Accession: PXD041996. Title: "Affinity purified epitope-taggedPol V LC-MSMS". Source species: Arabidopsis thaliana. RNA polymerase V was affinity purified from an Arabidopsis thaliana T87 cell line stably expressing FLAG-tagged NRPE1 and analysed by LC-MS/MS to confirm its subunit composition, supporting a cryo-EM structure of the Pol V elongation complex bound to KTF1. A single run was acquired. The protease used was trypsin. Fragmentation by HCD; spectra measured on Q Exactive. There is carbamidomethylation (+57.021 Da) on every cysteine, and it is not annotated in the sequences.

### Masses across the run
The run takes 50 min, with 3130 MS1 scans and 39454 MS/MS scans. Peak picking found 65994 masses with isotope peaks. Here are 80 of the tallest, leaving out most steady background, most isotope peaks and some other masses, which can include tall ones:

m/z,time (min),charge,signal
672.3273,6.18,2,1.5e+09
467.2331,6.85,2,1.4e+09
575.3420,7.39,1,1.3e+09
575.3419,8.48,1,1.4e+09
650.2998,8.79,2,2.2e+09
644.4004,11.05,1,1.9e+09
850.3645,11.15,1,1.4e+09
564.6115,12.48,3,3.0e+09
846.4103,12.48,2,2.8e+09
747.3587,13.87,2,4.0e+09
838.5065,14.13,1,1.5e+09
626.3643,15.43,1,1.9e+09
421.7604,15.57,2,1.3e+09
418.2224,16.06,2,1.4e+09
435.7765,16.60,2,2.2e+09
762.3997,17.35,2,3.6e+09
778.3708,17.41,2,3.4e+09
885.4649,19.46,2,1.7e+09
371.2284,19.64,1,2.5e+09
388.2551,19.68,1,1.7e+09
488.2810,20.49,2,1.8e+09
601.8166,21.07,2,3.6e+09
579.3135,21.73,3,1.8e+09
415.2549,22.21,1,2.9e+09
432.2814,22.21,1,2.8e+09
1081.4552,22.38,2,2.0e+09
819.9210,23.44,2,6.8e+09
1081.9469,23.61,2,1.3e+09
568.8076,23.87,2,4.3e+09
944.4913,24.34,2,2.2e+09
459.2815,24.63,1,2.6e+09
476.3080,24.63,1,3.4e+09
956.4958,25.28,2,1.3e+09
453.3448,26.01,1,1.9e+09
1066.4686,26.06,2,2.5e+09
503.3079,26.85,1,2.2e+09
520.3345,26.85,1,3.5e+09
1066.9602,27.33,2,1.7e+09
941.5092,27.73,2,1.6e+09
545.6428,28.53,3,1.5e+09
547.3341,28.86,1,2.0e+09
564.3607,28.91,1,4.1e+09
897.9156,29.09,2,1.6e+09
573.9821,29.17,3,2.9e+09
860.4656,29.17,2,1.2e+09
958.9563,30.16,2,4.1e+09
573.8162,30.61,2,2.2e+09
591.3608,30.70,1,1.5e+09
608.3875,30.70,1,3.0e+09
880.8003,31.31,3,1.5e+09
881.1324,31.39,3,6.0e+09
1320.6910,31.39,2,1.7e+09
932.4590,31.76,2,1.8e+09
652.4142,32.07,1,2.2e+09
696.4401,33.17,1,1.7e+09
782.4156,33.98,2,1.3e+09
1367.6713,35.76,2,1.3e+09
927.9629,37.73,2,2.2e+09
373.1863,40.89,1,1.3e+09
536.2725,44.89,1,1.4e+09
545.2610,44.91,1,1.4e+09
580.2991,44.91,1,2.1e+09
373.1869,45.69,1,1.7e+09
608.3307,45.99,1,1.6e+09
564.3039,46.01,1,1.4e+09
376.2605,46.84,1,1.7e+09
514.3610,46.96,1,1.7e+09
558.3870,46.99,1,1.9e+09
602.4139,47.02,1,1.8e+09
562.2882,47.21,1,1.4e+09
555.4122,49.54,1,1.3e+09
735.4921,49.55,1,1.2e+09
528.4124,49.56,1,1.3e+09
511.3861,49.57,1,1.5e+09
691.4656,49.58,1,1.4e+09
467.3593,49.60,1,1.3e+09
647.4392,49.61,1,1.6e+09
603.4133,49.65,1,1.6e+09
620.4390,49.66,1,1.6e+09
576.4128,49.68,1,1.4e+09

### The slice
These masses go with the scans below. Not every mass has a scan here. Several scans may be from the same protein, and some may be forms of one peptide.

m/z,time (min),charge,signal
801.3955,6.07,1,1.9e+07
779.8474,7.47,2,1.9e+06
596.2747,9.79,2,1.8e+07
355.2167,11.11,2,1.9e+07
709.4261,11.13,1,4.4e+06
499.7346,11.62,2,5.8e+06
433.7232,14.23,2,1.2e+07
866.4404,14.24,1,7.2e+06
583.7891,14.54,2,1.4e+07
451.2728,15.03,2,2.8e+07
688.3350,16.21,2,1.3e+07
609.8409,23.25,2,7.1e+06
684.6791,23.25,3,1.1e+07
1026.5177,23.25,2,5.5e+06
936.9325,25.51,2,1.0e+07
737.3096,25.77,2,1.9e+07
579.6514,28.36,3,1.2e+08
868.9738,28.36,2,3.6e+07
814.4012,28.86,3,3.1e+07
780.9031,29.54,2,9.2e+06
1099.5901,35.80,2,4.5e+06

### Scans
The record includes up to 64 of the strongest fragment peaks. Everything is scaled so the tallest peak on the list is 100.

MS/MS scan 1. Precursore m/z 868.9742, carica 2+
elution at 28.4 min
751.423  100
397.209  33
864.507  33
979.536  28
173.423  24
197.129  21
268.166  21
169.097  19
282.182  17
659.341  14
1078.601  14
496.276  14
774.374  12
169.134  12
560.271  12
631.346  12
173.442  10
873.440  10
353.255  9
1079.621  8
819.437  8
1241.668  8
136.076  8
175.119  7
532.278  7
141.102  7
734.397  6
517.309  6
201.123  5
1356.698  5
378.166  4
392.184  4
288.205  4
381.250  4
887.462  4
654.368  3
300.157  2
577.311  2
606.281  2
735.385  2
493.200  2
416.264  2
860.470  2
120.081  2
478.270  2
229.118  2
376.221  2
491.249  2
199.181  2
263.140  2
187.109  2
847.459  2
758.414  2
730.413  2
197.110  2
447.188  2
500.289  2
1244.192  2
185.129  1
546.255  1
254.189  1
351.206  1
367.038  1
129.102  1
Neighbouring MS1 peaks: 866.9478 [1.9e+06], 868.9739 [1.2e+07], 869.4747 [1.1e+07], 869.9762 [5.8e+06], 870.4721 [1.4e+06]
Suggested sequence: VPALDYVDIPHTQIR
Match confidence: very strong
Not ruled out: nothing close
Protein: Dihydrolipoyllysine-residue acetyltransferase component 2 of pyruvate dehydrogenase complex, mitochondrial (At3g13930, Q8RWN9)
Interpreted peaks: 136.076 is immonium Y, 141.102 is internal-PA-CO, 169.097 is internal-PA, 169.134 is a2, 175.119 is y1, 185.129 is internal-AL, 197.129 is b2, 201.123 is internal-LD-CO, 229.118 is internal-LD, 263.140 is internal-YV, 268.166 is b3, 282.182 is internal-PAL, 288.205 is y2, 300.157 is internal-ALD, 353.255 is a4, 378.166 is internal-DYV, 381.250 is b4, 392.184 is internal-LDY, 397.209 is internal-PALD, 416.264 is y3, 478.270 is b5-H2O, 491.249 is internal-LDYV, 496.276 is b5, 500.289 is y4-NH3, 517.309 is y4, 560.271 is internal-PALDY, 577.311 is internal-PHTQI, 631.346 is a6, 654.368 is y5, 659.341 is b6, 730.413 is a7, 734.397 is y6-NH3, 735.385 is y12^2, 751.423 is y6, 758.414 is b7, 819.437 is y14^2, 860.470 is parent-NH3^2, 864.507 is y7, 873.440 is b8, 979.536 is y8, 1078.601 is y9, 1241.668 is y10, 1356.698 is y11

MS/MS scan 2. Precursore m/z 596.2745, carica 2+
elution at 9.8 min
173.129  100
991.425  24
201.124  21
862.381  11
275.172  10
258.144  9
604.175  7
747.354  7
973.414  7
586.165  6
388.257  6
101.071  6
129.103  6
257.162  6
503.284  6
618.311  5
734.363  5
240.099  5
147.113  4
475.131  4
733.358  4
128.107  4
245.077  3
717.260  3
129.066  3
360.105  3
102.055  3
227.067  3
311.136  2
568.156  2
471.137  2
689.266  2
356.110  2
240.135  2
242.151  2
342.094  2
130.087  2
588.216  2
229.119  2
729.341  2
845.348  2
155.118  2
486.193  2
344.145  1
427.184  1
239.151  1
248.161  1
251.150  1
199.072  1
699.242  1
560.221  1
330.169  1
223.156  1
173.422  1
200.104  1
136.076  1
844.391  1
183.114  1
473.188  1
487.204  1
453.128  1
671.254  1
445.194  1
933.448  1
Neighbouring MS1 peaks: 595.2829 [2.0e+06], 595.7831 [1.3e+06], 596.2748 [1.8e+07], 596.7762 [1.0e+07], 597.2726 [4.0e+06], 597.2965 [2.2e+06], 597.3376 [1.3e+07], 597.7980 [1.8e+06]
Suggested sequence: TVEDEDDIQK
Match confidence: very strong
Not ruled out: nothing close
Protein: Dihydrolipoyllysine-residue acetyltransferase component 2 of pyruvate dehydrogenase complex, mitochondrial (At3g13930, Q8RWN9)
Interpreted peaks: 101.071 is immonium Q, 102.055 is immonium E, 129.103 is y1-H2O, 130.087 is y1-NH3, 147.113 is y1, 173.129 is a2, 183.114 is b2-H2O, 201.124 is b2, 227.067 is internal-ED-H2O, 229.119 is internal-VE, 242.151 is internal-IQ, 245.077 is internal-ED, 257.162 is y2-H2O, 258.144 is y2-NH3, 275.172 is y2, 330.169 is b3, 342.094 is internal-DED-H2O, 344.145 is internal-VED, 360.105 is internal-DED, 388.257 is y3, 427.184 is b4-H2O, 445.194 is b4, 473.188 is internal-VEDE, 475.131 is internal-DEDD, 503.284 is y4, 618.311 is y5, 671.254 is b6-H2O, 689.266 is b6, 729.341 is y6-H2O, 747.354 is y6, 845.348 is y7-NH3, 862.381 is y7, 973.414 is y8-H2O, 991.425 is y8

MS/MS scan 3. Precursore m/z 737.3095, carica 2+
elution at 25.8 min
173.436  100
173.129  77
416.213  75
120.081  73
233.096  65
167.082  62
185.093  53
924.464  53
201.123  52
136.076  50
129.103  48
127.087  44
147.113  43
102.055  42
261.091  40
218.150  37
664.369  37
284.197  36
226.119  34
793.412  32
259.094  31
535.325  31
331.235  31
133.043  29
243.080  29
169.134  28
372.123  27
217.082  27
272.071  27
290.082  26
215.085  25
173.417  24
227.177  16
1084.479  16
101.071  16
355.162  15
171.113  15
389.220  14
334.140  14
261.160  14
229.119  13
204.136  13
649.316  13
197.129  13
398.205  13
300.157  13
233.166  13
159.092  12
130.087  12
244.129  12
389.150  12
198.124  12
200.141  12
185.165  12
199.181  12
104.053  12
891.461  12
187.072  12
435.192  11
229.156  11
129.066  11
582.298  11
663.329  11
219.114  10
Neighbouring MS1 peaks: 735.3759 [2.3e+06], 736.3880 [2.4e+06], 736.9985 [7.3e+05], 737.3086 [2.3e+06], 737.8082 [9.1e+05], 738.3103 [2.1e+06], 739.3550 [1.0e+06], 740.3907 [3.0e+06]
Suggested sequence: EMECMEEGFLAK
Match confidence: very strong
Not ruled out: nothing close
Protein: Dihydrolipoyllysine-residue acetyltransferase component 2 of pyruvate dehydrogenase complex, mitochondrial (At3g13930, Q8RWN9)
Interpreted peaks: 102.055 is a1, 104.053 is immonium M, 120.081 is immonium F, 129.103 is y1-H2O, 130.087 is y1-NH3, 133.043 is immonium C(cam), 147.113 is y1, 200.141 is y2-H2O, 201.123 is y2-NH3, 218.150 is y2, 233.096 is a2, 243.080 is b2-H2O, 261.091 is b2, 331.235 is y3, 334.140 is internal-EGF, 372.123 is b3-H2O, 389.220 is internal-GFLA, 535.325 is y5, 664.369 is y6, 793.412 is y7, 1084.479 is y9

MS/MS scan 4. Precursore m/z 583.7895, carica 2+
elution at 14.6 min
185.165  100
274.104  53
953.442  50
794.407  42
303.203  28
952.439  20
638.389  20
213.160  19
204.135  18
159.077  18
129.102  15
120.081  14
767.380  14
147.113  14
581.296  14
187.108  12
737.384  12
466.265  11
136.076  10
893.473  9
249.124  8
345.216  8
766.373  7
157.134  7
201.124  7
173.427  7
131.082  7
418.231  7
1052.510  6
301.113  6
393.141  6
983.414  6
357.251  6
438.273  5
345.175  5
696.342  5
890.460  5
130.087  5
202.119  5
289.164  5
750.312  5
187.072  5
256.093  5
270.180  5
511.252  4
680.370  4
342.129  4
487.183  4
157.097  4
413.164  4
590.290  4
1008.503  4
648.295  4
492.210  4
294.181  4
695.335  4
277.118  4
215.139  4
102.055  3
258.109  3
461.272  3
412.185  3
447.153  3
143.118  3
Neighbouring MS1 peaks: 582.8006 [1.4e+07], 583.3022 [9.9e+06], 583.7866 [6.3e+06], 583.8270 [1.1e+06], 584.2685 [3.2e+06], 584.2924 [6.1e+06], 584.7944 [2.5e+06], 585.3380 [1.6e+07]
Suggested sequence: TGDVGGVYDGVK
Match confidence: very strong
Not ruled out: nothing close
Protein: tRNA-dihydrouridine(47) synthase [NAD(P)(+)]-like (At4g38890, Q9T0J6)
Interpreted peaks: 129.102 is y1-H2O, 130.087 is y1-NH3, 131.082 is a2, 136.076 is immonium Y, 147.113 is y1, 159.077 is b2, 256.093 is b3-H2O, 274.104 is b3, 303.203 is y3, 412.185 is b5-H2O, 418.231 is y4, 581.296 is y5, 737.384 is y7, 794.407 is y8, 893.473 is y9, 1008.503 is y10
Looks chimeric with: LVGEANDYVGK/2 at m/z 582.80, with 204.135 is y2, 213.160 is b2, 270.180 is b3, 466.265 is y4, 695.335 is y6, 766.373 is y7, 952.439 is y9

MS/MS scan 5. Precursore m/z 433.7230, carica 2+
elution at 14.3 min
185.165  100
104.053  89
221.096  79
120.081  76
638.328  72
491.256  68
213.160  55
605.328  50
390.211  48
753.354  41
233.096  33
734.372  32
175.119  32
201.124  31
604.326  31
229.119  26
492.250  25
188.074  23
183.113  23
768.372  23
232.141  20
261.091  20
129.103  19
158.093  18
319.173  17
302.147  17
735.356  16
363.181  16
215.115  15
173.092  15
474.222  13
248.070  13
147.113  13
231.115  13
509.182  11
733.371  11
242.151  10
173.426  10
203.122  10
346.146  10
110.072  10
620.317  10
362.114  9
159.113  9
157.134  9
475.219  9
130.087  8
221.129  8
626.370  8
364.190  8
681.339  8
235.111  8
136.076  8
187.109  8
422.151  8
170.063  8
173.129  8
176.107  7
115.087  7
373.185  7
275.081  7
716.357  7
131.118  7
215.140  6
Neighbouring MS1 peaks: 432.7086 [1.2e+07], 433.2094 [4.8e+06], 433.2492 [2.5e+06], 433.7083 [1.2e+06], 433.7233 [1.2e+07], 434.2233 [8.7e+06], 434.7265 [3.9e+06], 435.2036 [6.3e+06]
Suggested sequence: LDFTASGR
Match confidence: very strong
Not ruled out: nothing close
Protein: non-specific serine/threonine protein kinase (AT9943_LOCUS10631, A0A7G2EMW4)
Interpreted peaks: 120.081 is immonium F, 158.093 is y1-NH3, 175.119 is y1, 201.124 is a2, 215.115 is y2-NH3, 229.119 is b2, 232.141 is y2, 302.147 is y3-NH3, 319.173 is y3, 373.185 is y4-NH3, 390.211 is y4, 491.256 is y5, 620.317 is y6-H2O, 638.328 is y6, 753.354 is y7

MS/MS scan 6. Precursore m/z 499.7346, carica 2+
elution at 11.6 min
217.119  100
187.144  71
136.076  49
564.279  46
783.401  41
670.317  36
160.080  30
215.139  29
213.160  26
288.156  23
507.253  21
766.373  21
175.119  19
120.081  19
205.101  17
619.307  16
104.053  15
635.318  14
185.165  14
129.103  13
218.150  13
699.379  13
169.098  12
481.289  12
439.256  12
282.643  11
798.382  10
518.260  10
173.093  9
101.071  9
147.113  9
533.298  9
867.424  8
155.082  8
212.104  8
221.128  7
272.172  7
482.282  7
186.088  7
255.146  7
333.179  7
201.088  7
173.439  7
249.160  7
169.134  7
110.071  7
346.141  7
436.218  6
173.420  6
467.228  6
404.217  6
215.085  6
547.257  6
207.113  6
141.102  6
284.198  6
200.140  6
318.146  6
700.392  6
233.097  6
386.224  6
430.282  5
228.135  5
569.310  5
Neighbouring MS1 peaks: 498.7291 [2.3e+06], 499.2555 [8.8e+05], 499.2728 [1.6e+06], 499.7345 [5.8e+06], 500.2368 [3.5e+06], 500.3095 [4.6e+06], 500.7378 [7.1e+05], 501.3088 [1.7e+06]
Suggested sequence: MTFTNADAK
Match confidence: very strong
Not ruled out: nothing close
Protein: tRNA-dihydrouridine(47) synthase [NAD(P)(+)]-like (At4g38890, Q9T0J6)
Interpreted peaks: 104.053 is immonium M, 120.081 is immonium F, 129.103 is y1-H2O, 147.113 is y1, 200.140 is y2-H2O, 205.101 is a2, 215.085 is b2-H2O, 218.150 is y2, 233.097 is b2, 333.179 is y3, 404.217 is y4, 518.260 is y5, 619.307 is y6, 766.373 is y7, 867.424 is y8

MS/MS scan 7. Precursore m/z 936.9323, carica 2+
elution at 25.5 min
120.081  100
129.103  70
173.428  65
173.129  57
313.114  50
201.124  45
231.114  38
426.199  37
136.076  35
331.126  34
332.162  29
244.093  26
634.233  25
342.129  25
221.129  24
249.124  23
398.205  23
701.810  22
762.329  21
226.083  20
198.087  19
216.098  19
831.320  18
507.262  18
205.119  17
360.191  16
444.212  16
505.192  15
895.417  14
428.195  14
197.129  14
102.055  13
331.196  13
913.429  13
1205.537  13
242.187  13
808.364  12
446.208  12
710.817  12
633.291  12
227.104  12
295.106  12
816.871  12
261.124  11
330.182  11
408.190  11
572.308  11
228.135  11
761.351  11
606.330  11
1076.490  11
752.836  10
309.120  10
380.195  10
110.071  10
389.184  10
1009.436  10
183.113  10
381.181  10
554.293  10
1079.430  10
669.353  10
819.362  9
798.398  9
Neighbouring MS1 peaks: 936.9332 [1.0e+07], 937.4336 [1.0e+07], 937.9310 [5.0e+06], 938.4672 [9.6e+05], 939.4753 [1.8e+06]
Suggested sequence: ENSLKPEDYEGGTFTVS
Match confidence: very strong
Not ruled out: nothing close
Protein: Dihydrolipoyllysine-residue acetyltransferase component 2 of pyruvate dehydrogenase complex, mitochondrial (At3g13930, Q8RWN9) (or a close relative)
Interpreted peaks: 102.055 is a1, 120.081 is immonium F, 136.076 is immonium Y, 205.119 is y2, 216.098 is a2, 226.083 is b2-H2O, 244.093 is b2, 313.114 is b3-H2O, 331.126 is b3, 342.129 is internal-PED, 426.199 is b4-H2O, 444.212 is b4, 505.192 is internal-PEDY, 554.293 is b5-H2O, 572.308 is b5, 634.233 is internal-PEDYE, 669.353 is b6, 701.810 is b13-H2O^2, 710.817 is b13^2, 798.398 is b7, 895.417 is b8-H2O, 913.429 is b8, 1076.490 is b9, 1205.537 is b10

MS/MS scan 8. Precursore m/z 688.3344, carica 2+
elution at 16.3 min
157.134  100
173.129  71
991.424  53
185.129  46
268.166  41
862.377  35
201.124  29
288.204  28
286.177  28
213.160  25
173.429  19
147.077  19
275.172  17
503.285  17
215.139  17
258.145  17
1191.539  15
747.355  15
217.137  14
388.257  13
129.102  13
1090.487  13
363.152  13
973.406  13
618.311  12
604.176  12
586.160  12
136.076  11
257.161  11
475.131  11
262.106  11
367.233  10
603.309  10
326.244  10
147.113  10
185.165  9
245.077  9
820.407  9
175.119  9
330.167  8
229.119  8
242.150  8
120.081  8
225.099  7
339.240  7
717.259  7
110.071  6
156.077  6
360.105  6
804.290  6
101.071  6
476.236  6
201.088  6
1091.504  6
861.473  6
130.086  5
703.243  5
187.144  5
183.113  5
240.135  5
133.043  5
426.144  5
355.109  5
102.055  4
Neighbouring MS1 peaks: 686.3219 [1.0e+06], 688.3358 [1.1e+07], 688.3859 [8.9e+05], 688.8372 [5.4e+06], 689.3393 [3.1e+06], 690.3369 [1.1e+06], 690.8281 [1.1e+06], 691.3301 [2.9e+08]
Against scan 2, the neutral mass is about 184.12 Da heavier. Recurring here: that scan's y1, y2, y3, y4, y5, y6, y7 and y8.
Suggested sequence: AITVEDEDDIQK
Match confidence: very strong
Not ruled out: nothing close
Protein: Dihydrolipoyllysine-residue acetyltransferase component 2 of pyruvate dehydrogenase complex, mitochondrial (At3g13930, Q8RWN9)
Interpreted peaks: 101.071 is immonium Q, 102.055 is immonium E, 129.102 is y1-H2O, 130.086 is y1-NH3, 147.113 is y1, 157.134 is a2, 173.129 is internal-TV-CO, 183.113 is internal-TV-H2O, 185.129 is b2, 187.144 is internal-IT-CO, 201.124 is internal-TV, 215.139 is internal-IT, 229.119 is internal-VE, 242.150 is internal-IQ, 245.077 is internal-ED, 257.161 is y2-H2O, 258.145 is y2-NH3, 268.166 is b3-H2O, 275.172 is y2, 286.177 is b3, 330.167 is internal-TVE, 360.105 is internal-DED, 367.233 is b4-H2O, 388.257 is y3, 475.131 is internal-DEDD, 503.285 is y4, 618.311 is y5, 747.355 is y6, 862.377 is y7, 973.406 is y8-H2O, 991.424 is y8, 1090.487 is y9, 1191.539 is y10

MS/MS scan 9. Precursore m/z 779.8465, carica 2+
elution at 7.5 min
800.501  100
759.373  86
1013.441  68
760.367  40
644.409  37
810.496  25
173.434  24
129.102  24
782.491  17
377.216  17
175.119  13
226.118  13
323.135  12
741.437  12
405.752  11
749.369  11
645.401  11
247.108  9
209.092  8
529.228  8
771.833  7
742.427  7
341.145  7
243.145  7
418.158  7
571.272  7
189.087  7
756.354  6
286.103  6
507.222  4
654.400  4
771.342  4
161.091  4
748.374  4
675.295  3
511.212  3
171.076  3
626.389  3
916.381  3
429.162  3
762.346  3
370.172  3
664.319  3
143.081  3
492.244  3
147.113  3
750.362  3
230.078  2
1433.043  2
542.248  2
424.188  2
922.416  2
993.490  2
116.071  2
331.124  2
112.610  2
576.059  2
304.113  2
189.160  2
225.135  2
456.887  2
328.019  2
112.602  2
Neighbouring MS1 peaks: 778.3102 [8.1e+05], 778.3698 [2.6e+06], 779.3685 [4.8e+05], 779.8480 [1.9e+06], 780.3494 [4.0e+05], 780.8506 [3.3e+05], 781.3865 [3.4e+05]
Suggested sequence: STDNKPCTYDTTR
Match confidence: very strong
Not ruled out: nothing close
Protein: Pyrophosphate-energized vacuolar membrane proton pump 1 (AVP1, P31414)
Interpreted peaks: 161.091 is a2, 171.076 is b2-H2O, 175.119 is y1, 189.087 is b2, 286.103 is b3-H2O, 304.113 is b3, 331.124 is internal-TDN, 370.172 is y6-NH3^2, 377.216 is y3, 418.158 is b4, 492.244 is y4, 507.222 is y8^2, 529.228 is b5-NH3, 571.272 is y9^2, 756.354 is y6, 771.342 is parent-NH3^2, 916.381 is y7, 1013.441 is y8

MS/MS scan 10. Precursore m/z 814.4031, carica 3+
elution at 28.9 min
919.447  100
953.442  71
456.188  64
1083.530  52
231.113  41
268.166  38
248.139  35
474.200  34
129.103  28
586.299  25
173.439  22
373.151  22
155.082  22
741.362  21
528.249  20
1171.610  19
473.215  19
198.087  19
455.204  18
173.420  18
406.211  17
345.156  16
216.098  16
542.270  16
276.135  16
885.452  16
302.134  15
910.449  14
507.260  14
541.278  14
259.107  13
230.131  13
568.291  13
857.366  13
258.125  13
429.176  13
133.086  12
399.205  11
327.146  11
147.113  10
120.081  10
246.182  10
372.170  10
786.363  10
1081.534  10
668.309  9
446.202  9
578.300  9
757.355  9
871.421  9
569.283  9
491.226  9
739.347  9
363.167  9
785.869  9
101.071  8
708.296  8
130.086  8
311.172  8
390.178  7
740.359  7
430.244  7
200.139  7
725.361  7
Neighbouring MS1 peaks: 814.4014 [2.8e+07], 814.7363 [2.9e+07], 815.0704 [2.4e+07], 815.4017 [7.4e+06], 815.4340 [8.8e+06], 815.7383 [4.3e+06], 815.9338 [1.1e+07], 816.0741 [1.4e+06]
Suggested sequence: QFNTIPGLMEGTAKPDYATCVK
Match confidence: very strong
Not ruled out: nothing close
Protein: Pyrophosphate-energized vacuolar membrane proton pump 1 (AVP1, P31414)
Interpreted peaks: 101.071 is a1, 120.081 is immonium F, 129.103 is y1-H2O, 130.086 is y1-NH3, 147.113 is y1, 155.082 is internal-PG, 198.087 is internal-NT-H2O, 200.139 is internal-AK, 216.098 is internal-NT, 246.182 is y2, 248.139 is a2, 258.125 is b2-H2O, 259.107 is b2-NH3, 268.166 is internal-IPG, 276.135 is b2, 345.156 is internal-FNT-H2O, 363.167 is internal-FNT, 372.170 is b3-H2O, 373.151 is b3-NH3, 390.178 is b3, 399.205 is internal-PGLM, 406.211 is y3, 473.215 is b4-H2O, 474.200 is b4-NH3, 491.226 is b4, 507.260 is y4, 528.249 is internal-PGLME, 578.300 is y5, 586.299 is b5-H2O, 741.362 is y6, 785.869 is y14^2, 910.449 is y17-H2O^2, 919.447 is y17^2, 953.442 is y8, 1081.534 is y9, 1083.530 is y20^2

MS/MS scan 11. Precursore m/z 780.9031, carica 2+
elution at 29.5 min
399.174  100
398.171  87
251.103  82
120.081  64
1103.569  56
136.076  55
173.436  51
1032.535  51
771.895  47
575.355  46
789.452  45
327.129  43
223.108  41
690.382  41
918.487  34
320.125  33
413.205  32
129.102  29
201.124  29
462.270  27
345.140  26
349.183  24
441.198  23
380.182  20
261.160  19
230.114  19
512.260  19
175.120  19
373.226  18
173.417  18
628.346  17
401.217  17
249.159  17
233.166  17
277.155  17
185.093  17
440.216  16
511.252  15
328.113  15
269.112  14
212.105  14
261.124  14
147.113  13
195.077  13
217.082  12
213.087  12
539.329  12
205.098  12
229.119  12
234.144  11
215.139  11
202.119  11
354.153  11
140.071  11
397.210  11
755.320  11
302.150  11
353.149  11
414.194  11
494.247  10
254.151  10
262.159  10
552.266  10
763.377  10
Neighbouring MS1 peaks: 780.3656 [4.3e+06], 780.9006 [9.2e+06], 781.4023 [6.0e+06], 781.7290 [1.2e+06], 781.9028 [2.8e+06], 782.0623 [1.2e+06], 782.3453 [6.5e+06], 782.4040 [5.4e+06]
Suggested sequence: QTDIANEVDILSSR
Match confidence: very strong
Not ruled out: nothing close
Protein: non-specific serine/threonine protein kinase (AT9943_LOCUS10631, A0A7G2EMW4)
Interpreted peaks: 175.120 is y1, 202.119 is a2, 212.105 is b2-H2O, 213.087 is b2-NH3, 230.114 is b2, 327.129 is b3-H2O, 328.113 is b3-NH3, 345.140 is b3, 349.183 is y3, 440.216 is b4-H2O, 441.198 is b4-NH3, 462.270 is y4, 511.252 is b5-H2O, 575.355 is y5, 690.382 is y6, 755.320 is b7-NH3, 771.895 is parent-H2O^2, 789.452 is y7, 918.487 is y8, 1032.535 is y9, 1103.569 is y10

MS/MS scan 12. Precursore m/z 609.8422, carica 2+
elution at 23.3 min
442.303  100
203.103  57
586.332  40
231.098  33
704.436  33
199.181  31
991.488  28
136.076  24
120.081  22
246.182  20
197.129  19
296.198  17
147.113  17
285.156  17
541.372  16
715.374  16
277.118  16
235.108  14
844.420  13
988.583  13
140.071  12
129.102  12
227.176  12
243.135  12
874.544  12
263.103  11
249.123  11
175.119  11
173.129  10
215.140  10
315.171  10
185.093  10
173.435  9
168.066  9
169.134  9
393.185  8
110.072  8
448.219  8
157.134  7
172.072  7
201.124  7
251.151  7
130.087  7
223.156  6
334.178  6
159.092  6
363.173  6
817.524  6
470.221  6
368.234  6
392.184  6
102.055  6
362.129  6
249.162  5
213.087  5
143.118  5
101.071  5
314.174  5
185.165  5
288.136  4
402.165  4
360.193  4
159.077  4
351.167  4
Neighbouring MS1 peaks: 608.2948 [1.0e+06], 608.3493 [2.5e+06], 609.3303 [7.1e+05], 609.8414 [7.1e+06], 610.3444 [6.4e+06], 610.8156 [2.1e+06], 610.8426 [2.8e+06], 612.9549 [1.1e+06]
Suggested sequence: TENGLYVPVVK
Match confidence: very strong
Not ruled out: nothing close
Protein: Dihydrolipoyllysine-residue acetyltransferase component 2 of pyruvate dehydrogenase complex, mitochondrial (At3g13930, Q8RWN9) (or a close relative)
Interpreted peaks: 102.055 is immonium E, 129.102 is y1-H2O, 130.087 is y1-NH3, 136.076 is immonium Y, 147.113 is y1, 203.103 is a2, 213.087 is b2-H2O, 231.098 is b2, 246.182 is y2, 285.156 is internal-NGL, 296.198 is internal-VPV, 334.178 is internal-GLY, 360.193 is internal-YVP, 402.165 is b4, 442.303 is y4, 448.219 is internal-NGLY, 541.372 is y5, 704.436 is y6, 817.524 is y7, 874.544 is y8, 988.583 is y9

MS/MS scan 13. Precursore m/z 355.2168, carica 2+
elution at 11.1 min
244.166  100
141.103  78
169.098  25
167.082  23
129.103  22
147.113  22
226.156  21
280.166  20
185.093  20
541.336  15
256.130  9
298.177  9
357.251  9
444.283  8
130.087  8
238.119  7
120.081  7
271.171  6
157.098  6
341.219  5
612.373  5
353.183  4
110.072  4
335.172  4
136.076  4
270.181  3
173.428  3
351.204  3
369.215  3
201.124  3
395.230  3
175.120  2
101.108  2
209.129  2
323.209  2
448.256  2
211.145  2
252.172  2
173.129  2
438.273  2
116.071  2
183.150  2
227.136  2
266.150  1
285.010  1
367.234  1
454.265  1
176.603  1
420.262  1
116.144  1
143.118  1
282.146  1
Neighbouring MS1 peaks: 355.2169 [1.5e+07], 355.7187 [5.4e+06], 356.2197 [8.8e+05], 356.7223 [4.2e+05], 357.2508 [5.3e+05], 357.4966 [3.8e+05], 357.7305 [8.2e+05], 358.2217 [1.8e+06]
Suggested sequence: PAPSLPK
Match confidence: very strong
Not ruled out: nothing close
Protein: Dihydrolipoyllysine-residue acetyltransferase component 2 of pyruvate dehydrogenase complex, mitochondrial (At3g13930, Q8RWN9)
Interpreted peaks: 101.108 is immonium K, 129.103 is y1-H2O, 130.087 is y1-NH3, 141.103 is a2, 147.113 is y1, 157.098 is internal-PS-CO, 167.082 is internal-PS-H2O, 169.098 is b2, 173.129 is internal-SL-CO, 183.150 is internal-LP-CO, 185.093 is internal-PS, 201.124 is internal-SL, 211.145 is internal-LP, 226.156 is y2-H2O, 238.119 is internal-APS-H2O, 244.166 is y2, 256.130 is internal-APS, 266.150 is b3, 271.171 is y5^2, 298.177 is y6-NH3^2, 335.172 is b4-H2O, 353.183 is b4, 357.251 is y3, 369.215 is internal-APSL, 395.230 is internal-PSLP, 444.283 is y4, 448.256 is b5-H2O, 541.336 is y5, 612.373 is y6

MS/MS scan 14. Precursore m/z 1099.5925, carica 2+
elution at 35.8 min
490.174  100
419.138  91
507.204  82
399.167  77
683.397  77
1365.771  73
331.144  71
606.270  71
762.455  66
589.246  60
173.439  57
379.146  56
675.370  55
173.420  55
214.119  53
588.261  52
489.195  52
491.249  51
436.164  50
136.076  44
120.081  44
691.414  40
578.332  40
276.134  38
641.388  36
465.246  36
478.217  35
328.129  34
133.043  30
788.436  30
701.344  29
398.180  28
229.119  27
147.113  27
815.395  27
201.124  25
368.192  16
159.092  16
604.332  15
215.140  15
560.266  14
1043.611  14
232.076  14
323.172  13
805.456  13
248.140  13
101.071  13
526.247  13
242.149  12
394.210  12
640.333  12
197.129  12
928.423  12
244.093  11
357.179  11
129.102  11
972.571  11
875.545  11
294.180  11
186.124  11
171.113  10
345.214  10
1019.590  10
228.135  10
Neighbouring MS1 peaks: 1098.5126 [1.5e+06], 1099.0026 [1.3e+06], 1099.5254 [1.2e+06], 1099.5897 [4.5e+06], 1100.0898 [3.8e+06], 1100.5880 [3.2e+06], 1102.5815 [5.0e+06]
Suggested sequence: QFCAVINPPQAAILAIGSAEK
Match confidence: very strong
Not ruled out: nothing close
Protein: Dihydrolipoyllysine-residue acetyltransferase component 2 of pyruvate dehydrogenase complex, mitochondrial (At3g13930, Q8RWN9)
Interpreted peaks: 101.071 is a1, 120.081 is immonium F, 129.102 is y1-H2O, 133.043 is immonium C(cam), 147.113 is y1, 171.113 is internal-AV, 228.135 is internal-IN, 232.076 is internal-CA, 242.149 is internal-AIG, 248.140 is a2, 276.134 is b2, 323.172 is internal-PPQ, 331.144 is internal-CAV, 368.192 is internal-PQAA, 379.146 is internal-FCA, 394.210 is internal-PPQA, 419.138 is b3-NH3, 436.164 is b3, 465.246 is internal-PPQAA, 489.195 is b4-H2O, 490.174 is b4-NH3, 491.249 is y5, 507.204 is b4, 578.332 is internal-PPQAAI, 588.261 is b5-H2O, 589.246 is b5-NH3, 604.332 is y6, 606.270 is b5, 675.370 is y7, 683.397 is y14^2, 701.344 is b6-H2O, 815.395 is b7-H2O, 972.571 is y10, 1043.611 is y11, 1365.771 is y14

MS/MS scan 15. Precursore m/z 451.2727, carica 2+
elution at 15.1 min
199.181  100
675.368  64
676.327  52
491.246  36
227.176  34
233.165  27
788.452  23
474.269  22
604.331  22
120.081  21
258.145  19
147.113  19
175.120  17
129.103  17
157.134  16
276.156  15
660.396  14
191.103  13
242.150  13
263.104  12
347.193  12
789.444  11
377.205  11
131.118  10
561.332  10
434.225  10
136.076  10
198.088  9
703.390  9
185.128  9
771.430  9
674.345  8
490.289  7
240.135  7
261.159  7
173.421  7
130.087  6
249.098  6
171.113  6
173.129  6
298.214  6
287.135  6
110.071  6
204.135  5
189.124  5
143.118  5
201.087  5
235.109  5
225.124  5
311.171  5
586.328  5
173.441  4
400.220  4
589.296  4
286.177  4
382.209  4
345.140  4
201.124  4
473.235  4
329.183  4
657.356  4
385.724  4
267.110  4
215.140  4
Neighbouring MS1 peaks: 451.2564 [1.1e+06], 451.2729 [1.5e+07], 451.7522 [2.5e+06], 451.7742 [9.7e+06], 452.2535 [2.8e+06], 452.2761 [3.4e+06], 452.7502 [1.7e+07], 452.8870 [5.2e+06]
Compared with scan 14, the neutral mass is about 1296.64 Da lighter. Recurring here: scan 14's y1, y5, y6 and y7.
Suggested sequence: ILAIGSAEK
Match confidence: very strong
Not ruled out: nothing close
Protein: Dihydrolipoyllysine-residue acetyltransferase component 2 of pyruvate dehydrogenase complex, mitochondrial (At3g13930, Q8RWN9)
Interpreted peaks: 129.103 is y1-H2O, 130.087 is y1-NH3, 143.118 is internal-IG-CO, 147.113 is y1, 157.134 is internal-LA-CO, 171.113 is internal-IG, 185.128 is internal-LA, 199.181 is a2, 201.087 is internal-AE, 227.176 is b2, 242.150 is internal-AIG, 258.145 is y2-H2O, 276.156 is y2, 298.214 is b3, 329.183 is y3-H2O, 345.140 is internal-GSAE, 347.193 is y3, 385.724 is y8-H2O^2, 434.225 is y4, 473.235 is y5-H2O, 491.246 is y5, 604.331 is y6, 657.356 is y7-H2O, 675.368 is y7, 771.430 is y8-NH3, 788.452 is y8

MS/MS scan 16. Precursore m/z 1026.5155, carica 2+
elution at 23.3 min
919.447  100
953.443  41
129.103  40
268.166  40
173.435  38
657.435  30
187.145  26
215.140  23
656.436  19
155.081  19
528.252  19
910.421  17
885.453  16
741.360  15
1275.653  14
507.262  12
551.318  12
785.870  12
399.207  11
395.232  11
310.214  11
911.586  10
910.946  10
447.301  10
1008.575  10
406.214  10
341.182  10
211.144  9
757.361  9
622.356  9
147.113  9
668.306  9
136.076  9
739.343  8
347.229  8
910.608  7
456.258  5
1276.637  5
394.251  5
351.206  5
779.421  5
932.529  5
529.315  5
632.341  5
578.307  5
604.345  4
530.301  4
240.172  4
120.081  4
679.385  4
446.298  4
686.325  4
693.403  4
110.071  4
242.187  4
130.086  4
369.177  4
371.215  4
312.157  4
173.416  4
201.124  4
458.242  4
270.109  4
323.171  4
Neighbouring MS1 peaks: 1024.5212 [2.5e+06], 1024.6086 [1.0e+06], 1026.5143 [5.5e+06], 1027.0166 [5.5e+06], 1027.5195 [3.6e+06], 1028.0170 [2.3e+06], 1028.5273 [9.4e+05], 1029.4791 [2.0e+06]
Compared with scan 10, the neutral mass is about 389.17 Da lighter. The peaks in common include that scan's y1, y3, y4, y6, y8, y14^2 and y17^2.
Suggested sequence: TIPGLMEGTAKPDYATCVK
Match confidence: strong
Not ruled out: nothing close
Protein: Pyrophosphate-energized vacuolar membrane proton pump 1 (AVP1, P31414)
Interpreted peaks: 129.103 is y1-H2O, 130.086 is y1-NH3, 136.076 is immonium Y, 147.113 is y1, 187.145 is a2, 215.140 is b2, 268.166 is internal-IPG, 341.182 is internal-KPD, 351.206 is b4-H2O, 399.207 is internal-PGLM, 406.214 is y3, 507.262 is y4, 528.252 is internal-PGLME, 741.360 is y6, 785.870 is y14^2, 919.447 is y17^2, 953.443 is y8

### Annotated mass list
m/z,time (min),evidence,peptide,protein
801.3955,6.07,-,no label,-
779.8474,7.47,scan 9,STDNKPCTYDTTR,AVP1
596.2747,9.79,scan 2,TVEDEDDIQK,At3g13930
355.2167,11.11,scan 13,PAPSLPK,At3g13930
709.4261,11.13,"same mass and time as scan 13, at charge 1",PAPSLPK,At3g13930
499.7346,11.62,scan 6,MTFTNADAK,At4g38890
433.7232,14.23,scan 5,LDFTASGR,non-specific serine/threonine protein kinase (A0A7G2EMW4)
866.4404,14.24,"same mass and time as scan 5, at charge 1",LDFTASGR,non-specific serine/threonine protein kinase (A0A7G2EMW4)
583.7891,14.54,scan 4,TGDVGGVYDGVK,At4g38890
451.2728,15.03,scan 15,ILAIGSAEK,At3g13930
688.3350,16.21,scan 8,AITVEDEDDIQK,At3g13930
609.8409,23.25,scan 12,TENGLYVPVVK,At3g13930 (or a close relative)
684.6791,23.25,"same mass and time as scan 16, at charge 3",TIPGLMEGTAKPDYATCVK,AVP1
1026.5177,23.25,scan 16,TIPGLMEGTAKPDYATCVK,AVP1
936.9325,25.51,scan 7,ENSLKPEDYEGGTFTVS,At3g13930 (or a close relative)
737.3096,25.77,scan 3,EMECMEEGFLAK,At3g13930
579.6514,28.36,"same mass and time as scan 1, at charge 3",VPALDYVDIPHTQIR,At3g13930
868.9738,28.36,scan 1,VPALDYVDIPHTQIR,At3g13930
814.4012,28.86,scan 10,QFNTIPGLMEGTAKPDYATCVK,AVP1
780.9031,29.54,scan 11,QTDIANEVDILSSR,non-specific serine/threonine protein kinase (A0A7G2EMW4)
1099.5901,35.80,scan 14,QFCAVINPPQAAILAIGSAEK,At3g13930

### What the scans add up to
- Scans 1, 2, 3, 7, 8, 12, 13, 14 and 15: 9 peptides of Dihydrolipoyllysine-residue acetyltransferase component 2 of pyruvate dehydrogenase complex, mitochondrial (At3g13930, Q8RWN9). These scans cover residues 156-167, 184-195, 214-220, 304-318, 408-418, 441-457 and 467-487 of its 539 residues. 2 of the peptides could also come from a close relative.
- Scans 4 and 6: 2 peptides of tRNA-dihydrouridine(47) synthase [NAD(P)(+)]-like (At4g38890, Q9T0J6). These scans cover residues 191-199 and 280-291 of its 691 residues.
- Scans 5 and 11: 2 peptides of non-specific serine/threonine protein kinase (AT9943_LOCUS10631, A0A7G2EMW4). These scans cover residues 100-113 and 128-135 of its 1026 residues.
- Scans 9, 10 and 16: 3 peptides of Pyrophosphate-energized vacuolar membrane proton pump 1 (AVP1, P31414). These scans cover residues 122-134 and 615-636 of its 770 residues.